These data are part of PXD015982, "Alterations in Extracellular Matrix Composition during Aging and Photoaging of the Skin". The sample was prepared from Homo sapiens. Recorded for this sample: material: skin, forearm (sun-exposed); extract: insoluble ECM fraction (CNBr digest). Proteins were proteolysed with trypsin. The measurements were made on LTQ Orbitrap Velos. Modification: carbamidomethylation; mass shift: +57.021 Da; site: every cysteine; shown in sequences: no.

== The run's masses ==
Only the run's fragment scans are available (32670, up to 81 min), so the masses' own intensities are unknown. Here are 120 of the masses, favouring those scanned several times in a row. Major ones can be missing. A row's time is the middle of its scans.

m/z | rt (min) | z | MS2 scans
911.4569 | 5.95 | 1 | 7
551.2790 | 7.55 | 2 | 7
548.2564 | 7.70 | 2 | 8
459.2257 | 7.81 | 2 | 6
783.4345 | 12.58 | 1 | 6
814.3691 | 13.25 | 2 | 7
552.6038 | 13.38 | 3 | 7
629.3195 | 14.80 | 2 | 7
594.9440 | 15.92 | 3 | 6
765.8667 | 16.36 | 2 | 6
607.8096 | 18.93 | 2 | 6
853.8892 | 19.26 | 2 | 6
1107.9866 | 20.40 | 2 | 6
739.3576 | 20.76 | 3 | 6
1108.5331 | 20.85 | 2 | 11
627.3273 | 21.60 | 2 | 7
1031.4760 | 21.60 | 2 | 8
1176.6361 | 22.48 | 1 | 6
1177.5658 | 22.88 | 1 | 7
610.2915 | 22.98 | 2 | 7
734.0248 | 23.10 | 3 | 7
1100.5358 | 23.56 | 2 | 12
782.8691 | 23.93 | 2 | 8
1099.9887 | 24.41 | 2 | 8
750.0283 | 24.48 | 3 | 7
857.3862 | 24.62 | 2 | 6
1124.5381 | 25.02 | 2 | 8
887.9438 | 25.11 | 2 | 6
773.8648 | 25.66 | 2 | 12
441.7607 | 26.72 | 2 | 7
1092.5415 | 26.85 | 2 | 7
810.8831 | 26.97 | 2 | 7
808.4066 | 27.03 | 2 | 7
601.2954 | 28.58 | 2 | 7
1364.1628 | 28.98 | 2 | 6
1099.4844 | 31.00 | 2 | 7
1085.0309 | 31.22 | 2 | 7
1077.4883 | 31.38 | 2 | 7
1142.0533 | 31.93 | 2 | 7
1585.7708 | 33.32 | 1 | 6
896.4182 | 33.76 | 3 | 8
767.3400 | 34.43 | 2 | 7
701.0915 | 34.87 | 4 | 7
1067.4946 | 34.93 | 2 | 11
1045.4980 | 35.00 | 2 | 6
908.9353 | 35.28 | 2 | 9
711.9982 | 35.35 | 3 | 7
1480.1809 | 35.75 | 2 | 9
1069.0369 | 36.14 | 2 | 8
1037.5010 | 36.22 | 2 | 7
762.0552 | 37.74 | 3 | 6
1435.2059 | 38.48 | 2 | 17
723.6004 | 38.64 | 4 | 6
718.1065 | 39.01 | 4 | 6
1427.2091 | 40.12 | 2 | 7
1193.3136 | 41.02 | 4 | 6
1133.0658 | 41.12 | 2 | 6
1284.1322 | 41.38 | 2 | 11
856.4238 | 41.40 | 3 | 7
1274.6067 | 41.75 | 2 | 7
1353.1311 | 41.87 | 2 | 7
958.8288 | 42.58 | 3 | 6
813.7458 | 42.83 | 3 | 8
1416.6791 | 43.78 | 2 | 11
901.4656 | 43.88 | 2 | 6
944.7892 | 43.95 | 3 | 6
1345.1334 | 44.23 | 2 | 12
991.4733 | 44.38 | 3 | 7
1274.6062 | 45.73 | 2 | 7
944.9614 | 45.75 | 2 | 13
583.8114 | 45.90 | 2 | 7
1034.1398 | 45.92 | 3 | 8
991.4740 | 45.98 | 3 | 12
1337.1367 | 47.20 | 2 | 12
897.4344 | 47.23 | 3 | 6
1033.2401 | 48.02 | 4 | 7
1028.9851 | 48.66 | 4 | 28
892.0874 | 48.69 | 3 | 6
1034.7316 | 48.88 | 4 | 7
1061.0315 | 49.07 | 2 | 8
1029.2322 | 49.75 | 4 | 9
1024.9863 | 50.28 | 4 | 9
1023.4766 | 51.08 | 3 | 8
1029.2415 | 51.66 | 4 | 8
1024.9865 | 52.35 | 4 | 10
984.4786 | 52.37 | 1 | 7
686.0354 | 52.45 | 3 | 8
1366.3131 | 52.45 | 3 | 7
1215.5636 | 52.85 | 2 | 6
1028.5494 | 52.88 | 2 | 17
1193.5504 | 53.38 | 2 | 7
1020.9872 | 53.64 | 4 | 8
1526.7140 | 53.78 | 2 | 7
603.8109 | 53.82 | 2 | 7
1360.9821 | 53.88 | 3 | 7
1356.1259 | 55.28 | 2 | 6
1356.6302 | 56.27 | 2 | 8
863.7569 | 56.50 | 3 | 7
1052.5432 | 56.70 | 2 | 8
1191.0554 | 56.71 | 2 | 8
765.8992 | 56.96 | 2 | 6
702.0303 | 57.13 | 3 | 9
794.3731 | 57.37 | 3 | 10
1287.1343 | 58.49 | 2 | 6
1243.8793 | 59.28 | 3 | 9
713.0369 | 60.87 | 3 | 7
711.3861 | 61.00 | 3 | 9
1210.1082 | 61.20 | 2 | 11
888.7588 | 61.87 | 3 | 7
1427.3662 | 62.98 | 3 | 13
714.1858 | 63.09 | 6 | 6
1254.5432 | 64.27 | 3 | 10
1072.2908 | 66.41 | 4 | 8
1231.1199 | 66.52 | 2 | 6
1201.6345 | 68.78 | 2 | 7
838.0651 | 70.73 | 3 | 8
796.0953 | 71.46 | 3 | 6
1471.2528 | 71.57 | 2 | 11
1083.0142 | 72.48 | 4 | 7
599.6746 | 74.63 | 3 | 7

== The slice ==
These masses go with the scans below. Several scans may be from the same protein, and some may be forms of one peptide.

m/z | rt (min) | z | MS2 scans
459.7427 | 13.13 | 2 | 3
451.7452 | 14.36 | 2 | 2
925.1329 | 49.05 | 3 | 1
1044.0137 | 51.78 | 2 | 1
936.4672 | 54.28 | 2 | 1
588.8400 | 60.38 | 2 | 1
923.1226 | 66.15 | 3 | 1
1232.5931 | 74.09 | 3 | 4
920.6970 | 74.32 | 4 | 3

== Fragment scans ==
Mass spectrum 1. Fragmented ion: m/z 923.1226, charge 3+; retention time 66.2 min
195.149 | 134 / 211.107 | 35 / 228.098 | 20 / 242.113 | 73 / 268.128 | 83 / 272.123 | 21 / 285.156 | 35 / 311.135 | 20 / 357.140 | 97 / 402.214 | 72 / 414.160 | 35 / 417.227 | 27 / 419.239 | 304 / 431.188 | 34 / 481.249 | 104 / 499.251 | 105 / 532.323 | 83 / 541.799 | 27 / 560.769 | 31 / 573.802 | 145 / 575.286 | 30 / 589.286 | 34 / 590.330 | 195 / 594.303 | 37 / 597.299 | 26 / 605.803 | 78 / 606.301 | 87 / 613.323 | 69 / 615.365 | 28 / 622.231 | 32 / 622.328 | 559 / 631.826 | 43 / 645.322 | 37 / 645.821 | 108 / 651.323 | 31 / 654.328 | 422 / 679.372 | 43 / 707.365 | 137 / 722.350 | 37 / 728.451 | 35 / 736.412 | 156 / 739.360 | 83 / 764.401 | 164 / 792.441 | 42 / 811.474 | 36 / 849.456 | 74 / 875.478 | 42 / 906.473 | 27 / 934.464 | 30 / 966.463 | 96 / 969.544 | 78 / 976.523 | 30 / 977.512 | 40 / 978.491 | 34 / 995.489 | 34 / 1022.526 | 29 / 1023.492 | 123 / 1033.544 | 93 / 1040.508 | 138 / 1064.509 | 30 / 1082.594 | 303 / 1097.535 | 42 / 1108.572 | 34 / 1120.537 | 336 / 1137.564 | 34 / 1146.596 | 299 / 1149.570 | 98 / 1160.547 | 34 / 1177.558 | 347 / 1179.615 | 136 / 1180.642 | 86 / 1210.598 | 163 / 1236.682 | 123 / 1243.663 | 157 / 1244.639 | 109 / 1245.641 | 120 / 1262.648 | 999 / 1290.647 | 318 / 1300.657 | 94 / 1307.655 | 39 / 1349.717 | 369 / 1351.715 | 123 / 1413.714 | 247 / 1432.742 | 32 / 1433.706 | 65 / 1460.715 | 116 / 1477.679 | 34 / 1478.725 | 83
First choice: none found

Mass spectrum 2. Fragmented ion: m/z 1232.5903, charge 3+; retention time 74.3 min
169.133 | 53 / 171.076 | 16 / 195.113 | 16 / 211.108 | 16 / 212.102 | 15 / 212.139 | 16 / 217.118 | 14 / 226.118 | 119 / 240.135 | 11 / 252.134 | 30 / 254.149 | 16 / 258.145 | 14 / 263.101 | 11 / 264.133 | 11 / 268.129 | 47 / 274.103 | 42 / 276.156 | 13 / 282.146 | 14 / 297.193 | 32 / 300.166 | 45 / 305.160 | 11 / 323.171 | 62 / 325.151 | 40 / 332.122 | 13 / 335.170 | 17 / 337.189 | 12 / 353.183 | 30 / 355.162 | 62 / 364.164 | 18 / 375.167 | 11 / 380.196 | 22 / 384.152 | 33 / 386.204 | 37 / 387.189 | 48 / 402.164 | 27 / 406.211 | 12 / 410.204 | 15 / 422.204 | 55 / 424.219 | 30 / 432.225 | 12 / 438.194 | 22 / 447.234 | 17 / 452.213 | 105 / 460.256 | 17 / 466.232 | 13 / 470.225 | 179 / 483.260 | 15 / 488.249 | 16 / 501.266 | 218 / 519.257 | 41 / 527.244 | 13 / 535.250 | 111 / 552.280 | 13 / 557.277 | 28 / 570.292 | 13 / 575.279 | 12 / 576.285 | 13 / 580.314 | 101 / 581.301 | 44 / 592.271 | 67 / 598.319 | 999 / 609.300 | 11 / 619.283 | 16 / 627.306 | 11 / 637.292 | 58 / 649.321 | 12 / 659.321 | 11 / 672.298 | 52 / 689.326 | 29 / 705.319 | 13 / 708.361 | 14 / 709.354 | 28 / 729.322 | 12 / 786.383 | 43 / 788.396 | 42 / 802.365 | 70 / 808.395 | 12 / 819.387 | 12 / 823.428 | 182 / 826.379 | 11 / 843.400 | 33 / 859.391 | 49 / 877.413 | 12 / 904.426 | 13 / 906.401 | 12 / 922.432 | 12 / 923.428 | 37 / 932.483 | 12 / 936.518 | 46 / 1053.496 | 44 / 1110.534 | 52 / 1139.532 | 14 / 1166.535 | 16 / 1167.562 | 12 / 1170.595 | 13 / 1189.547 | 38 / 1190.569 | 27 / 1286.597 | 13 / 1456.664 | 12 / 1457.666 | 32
First choice: TGDAGPVGPP(+15.99)GP(+15.99)PGPP(+15.99)GPPGPPSAGFDFSFLPQPPQEK
Match probability: 35%
Peak identities: 276.156: y2, 501.266: y4, 598.319: y5, 823.428: y7, 936.518: y8, 1170.595: y10, 274.103: b3, 402.164: b5, 922.432: b11, 1189.547: b14, 1286.597: b15, 1456.664: b17, 258.145: y2-H2O, 386.204: y3-H2O, 387.189: y3-NH3, 483.260: y4-H2O, 580.314: y5-H2O, 581.301: y5-NH3, 708.361: y6-H2O, 709.354: y6-NH3, 460.256: y8-NH3²⁺, 384.152: b5-H2O, 637.292: b8-H2O, 904.426: b11-H2O, 171.076: internal P(+15.99)G, 195.113: internal PP, 211.108: internal PP(+15.99), 226.118: internal PQ, 252.134: internal PGP, 254.149: internal GPV, 263.101: internal FD, 264.133: internal PPS-H2O, 268.129: internal GPP(+15.99), 282.146: internal PPS, 323.171: internal PQP, 325.151: internal GPP(+15.99)G, 353.183: internal PPSA, 355.162: internal PQE, 410.204: internal PPSAG, 422.204: internal PGPP(+15.99)G, 452.213: internal PPQE, 519.257: internal PGPP(+15.99)GP, 535.250: internal PP(+15.99)GP(+15.99)PG

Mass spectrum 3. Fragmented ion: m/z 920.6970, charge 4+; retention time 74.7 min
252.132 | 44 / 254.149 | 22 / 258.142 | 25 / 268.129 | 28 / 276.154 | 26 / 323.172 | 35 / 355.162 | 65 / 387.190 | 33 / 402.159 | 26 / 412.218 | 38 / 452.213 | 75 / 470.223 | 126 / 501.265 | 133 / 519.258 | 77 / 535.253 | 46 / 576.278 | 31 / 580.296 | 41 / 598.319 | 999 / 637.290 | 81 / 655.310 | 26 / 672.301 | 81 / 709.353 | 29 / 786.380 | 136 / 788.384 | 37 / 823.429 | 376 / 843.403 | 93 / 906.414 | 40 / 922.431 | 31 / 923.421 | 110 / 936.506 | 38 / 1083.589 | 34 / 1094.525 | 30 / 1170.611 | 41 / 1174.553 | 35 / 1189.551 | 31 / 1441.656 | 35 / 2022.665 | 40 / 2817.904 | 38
First choice: unassigned

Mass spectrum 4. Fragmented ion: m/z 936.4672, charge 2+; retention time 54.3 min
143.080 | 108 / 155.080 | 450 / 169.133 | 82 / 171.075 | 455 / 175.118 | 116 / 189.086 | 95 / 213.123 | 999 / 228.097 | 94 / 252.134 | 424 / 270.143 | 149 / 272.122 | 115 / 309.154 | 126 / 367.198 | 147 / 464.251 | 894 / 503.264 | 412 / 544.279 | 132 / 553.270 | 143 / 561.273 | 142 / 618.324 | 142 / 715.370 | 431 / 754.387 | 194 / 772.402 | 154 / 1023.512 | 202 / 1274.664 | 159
First choice: TGDAGPVGPPGPPGPPGPPGPP
Match probability: 90%
Peak identities: 213.123: y2, 270.143: y3, 367.198: y4, 464.251: y5, 618.324: y7, 715.370: y8, 772.402: y9, 1023.512: y12, 1274.664: y15, 252.134: y3-H2O, 155.080: internal GP, 309.154: internal GPPG, 503.264: internal PPGPPG

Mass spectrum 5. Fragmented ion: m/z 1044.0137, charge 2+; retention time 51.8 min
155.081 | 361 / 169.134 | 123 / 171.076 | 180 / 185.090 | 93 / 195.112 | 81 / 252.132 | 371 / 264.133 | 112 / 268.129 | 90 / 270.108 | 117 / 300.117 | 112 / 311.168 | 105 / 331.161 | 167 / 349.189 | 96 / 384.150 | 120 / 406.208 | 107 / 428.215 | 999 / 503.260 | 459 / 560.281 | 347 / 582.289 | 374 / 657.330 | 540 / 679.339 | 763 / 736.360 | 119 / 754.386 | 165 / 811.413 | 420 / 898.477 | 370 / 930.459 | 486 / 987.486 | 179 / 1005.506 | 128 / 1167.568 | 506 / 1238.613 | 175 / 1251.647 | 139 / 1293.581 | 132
Compared with scan 4, this peptide measures about 215.09 Da heavier. Moved by the same mass: that scan's y2 to 428.215 (y5 here), y4 to 582.289 (y7 here), y5 to 679.339 (y8 here), y8 to 930.459 (y11 here), y9 to 987.486 (y12 here).
First choice: TGDAGPVGPPGPPGPPGPPGPPSAG
Match probability: 90%
Peak identities: 331.161: y4, 428.215: y5, 582.289: y7, 679.339: y8, 736.360: y9, 930.459: y11, 987.486: y12, 1238.613: y15, 384.150: b5-H2O, 252.132: internal GPP, 311.168: internal GPVG, 349.189: internal PPGP, 406.208: internal PGPPG, 503.260: internal PPGPPG

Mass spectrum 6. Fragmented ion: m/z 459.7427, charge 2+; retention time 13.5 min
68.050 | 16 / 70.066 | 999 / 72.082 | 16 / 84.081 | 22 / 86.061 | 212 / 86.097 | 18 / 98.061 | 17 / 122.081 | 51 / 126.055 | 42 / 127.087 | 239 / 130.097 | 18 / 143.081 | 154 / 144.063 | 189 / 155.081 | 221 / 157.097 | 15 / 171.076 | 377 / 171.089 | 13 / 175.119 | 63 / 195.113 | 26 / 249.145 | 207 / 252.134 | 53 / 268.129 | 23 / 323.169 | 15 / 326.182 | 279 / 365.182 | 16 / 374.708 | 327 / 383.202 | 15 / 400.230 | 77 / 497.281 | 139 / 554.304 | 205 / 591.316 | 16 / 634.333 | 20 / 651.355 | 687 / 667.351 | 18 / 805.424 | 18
First choice: GP(+15.99)PPHELR
Match probability: 50%
Peak identities: 175.119: y1, 554.304: y4, 651.355: y5, 326.182: y5²⁺, 374.708: y6²⁺, 171.076: b2, 268.129: b3, 365.182: b4, 634.333: y5-NH3, 143.081: a2, 195.113: internal PP, 70.066: immonium P, 86.097: immonium L/I

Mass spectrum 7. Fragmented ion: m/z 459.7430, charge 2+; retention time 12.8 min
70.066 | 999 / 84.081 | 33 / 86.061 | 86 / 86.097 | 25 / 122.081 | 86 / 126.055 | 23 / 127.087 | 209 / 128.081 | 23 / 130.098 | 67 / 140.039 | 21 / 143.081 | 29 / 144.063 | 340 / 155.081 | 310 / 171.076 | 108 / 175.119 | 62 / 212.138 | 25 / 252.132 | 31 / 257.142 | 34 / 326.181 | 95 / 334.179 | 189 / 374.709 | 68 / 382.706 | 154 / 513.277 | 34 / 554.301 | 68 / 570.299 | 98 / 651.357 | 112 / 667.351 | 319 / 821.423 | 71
First choice: PGPPGPSGPR
Match probability: 90%
Peak identities: 175.119: y1, 513.277: y5, 257.142: y5²⁺, 570.299: y6, 667.351: y7, 334.179: y7²⁺, 382.706: y8²⁺, 821.423: y9, 155.081: b2, 252.132: b3, 127.087: a2, 70.066: immonium P

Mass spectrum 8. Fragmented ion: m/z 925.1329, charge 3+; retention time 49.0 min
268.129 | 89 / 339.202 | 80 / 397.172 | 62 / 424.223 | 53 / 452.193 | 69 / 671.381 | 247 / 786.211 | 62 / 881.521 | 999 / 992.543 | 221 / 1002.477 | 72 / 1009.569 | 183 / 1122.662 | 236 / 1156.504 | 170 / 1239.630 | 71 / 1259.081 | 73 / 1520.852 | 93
First choice: GEAGHP(+15.99)GPP(+15.99)GPP(+15.99)GPP(+15.99)GEVIQPLPIQASR
Match probability: 30%
Peak identities: 671.381: y6, 881.521: y8, 1009.569: y9, 1122.662: y10, 1520.852: y14, 452.193: b5, 1156.504: b13, 992.543: y9-NH3, 268.129: internal P(+15.99)GP, 339.202: internal IQP, 397.172: internal PP(+15.99)GE

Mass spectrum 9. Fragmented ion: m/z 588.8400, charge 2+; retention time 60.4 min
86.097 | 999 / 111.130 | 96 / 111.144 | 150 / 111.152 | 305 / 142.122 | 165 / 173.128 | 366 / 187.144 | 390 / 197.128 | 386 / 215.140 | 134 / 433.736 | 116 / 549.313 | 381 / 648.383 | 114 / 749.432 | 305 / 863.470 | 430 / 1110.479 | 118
First choice: ITVNTVINFR
Match probability: 99%
Peak identities: 549.313: y4, 648.383: y5, 749.432: y6, 863.470: y7, 215.140: b2, 197.128: b2-H2O, 187.144: a2, 86.097: immonium L/I

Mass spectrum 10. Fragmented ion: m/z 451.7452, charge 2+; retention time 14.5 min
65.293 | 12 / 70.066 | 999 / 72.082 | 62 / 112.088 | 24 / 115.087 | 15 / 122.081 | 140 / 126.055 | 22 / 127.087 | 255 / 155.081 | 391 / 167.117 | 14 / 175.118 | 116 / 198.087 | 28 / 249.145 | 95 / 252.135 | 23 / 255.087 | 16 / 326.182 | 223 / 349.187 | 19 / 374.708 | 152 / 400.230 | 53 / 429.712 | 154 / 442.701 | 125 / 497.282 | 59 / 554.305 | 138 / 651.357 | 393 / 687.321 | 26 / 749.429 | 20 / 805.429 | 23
First choice: PGPPGPPGAR
Match probability: 90%
Alternative assignments: GPPPHELR (prob. 5%)
Another sequence also explains some of the peaks.
Peak identities for the leading candidate: 175.118: y1, 400.230: y4, 497.282: y5, 249.145: y5²⁺, 554.305: y6, 651.357: y7, 326.182: y7²⁺, 374.708: y8²⁺, 805.429: y9, 155.081: b2, 252.135: b3, 349.187: b4, 127.087: a2, 70.066: immonium P, 112.088: immonium R-NH3

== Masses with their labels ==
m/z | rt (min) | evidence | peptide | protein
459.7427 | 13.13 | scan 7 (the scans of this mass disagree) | PGPPGPSGPR | -
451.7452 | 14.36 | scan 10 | PGPPGPPGAR | COL1A1 (or a close relative)
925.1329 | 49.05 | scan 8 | GEAGHP(+15.99)GPP(+15.99)GPP(+15.99)GPP(+15.99)GEVIQPLPIQASR (only a guess) | COL5A1, if the peptide is right
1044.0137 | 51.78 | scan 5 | TGDAGPVGPPGPPGPPGPPGPPSAG | COL1A1
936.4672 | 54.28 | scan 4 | TGDAGPVGPPGPPGPPGPPGPP | COL1A1
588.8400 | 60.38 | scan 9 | ITVNTVINFR | FBLN5
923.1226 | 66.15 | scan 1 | no label | -
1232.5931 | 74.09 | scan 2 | TGDAGPVGPP(+15.99)GP(+15.99)PGPP(+15.99)GPPGPPSAGFDFSFLPQPPQEK (only a guess) | COL1A1, if the peptide is right
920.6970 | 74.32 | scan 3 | no label | -

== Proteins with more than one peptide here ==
- Scans 4, 5 and 10: 3 peptides of Collagen alpha-1(I) chain (COL1A1, P02452). These scans cover residues 565-574 and 1171-1195 of its 1464 residues. 1 of the peptides could also come from a close relative. Scan 2 may belong here too.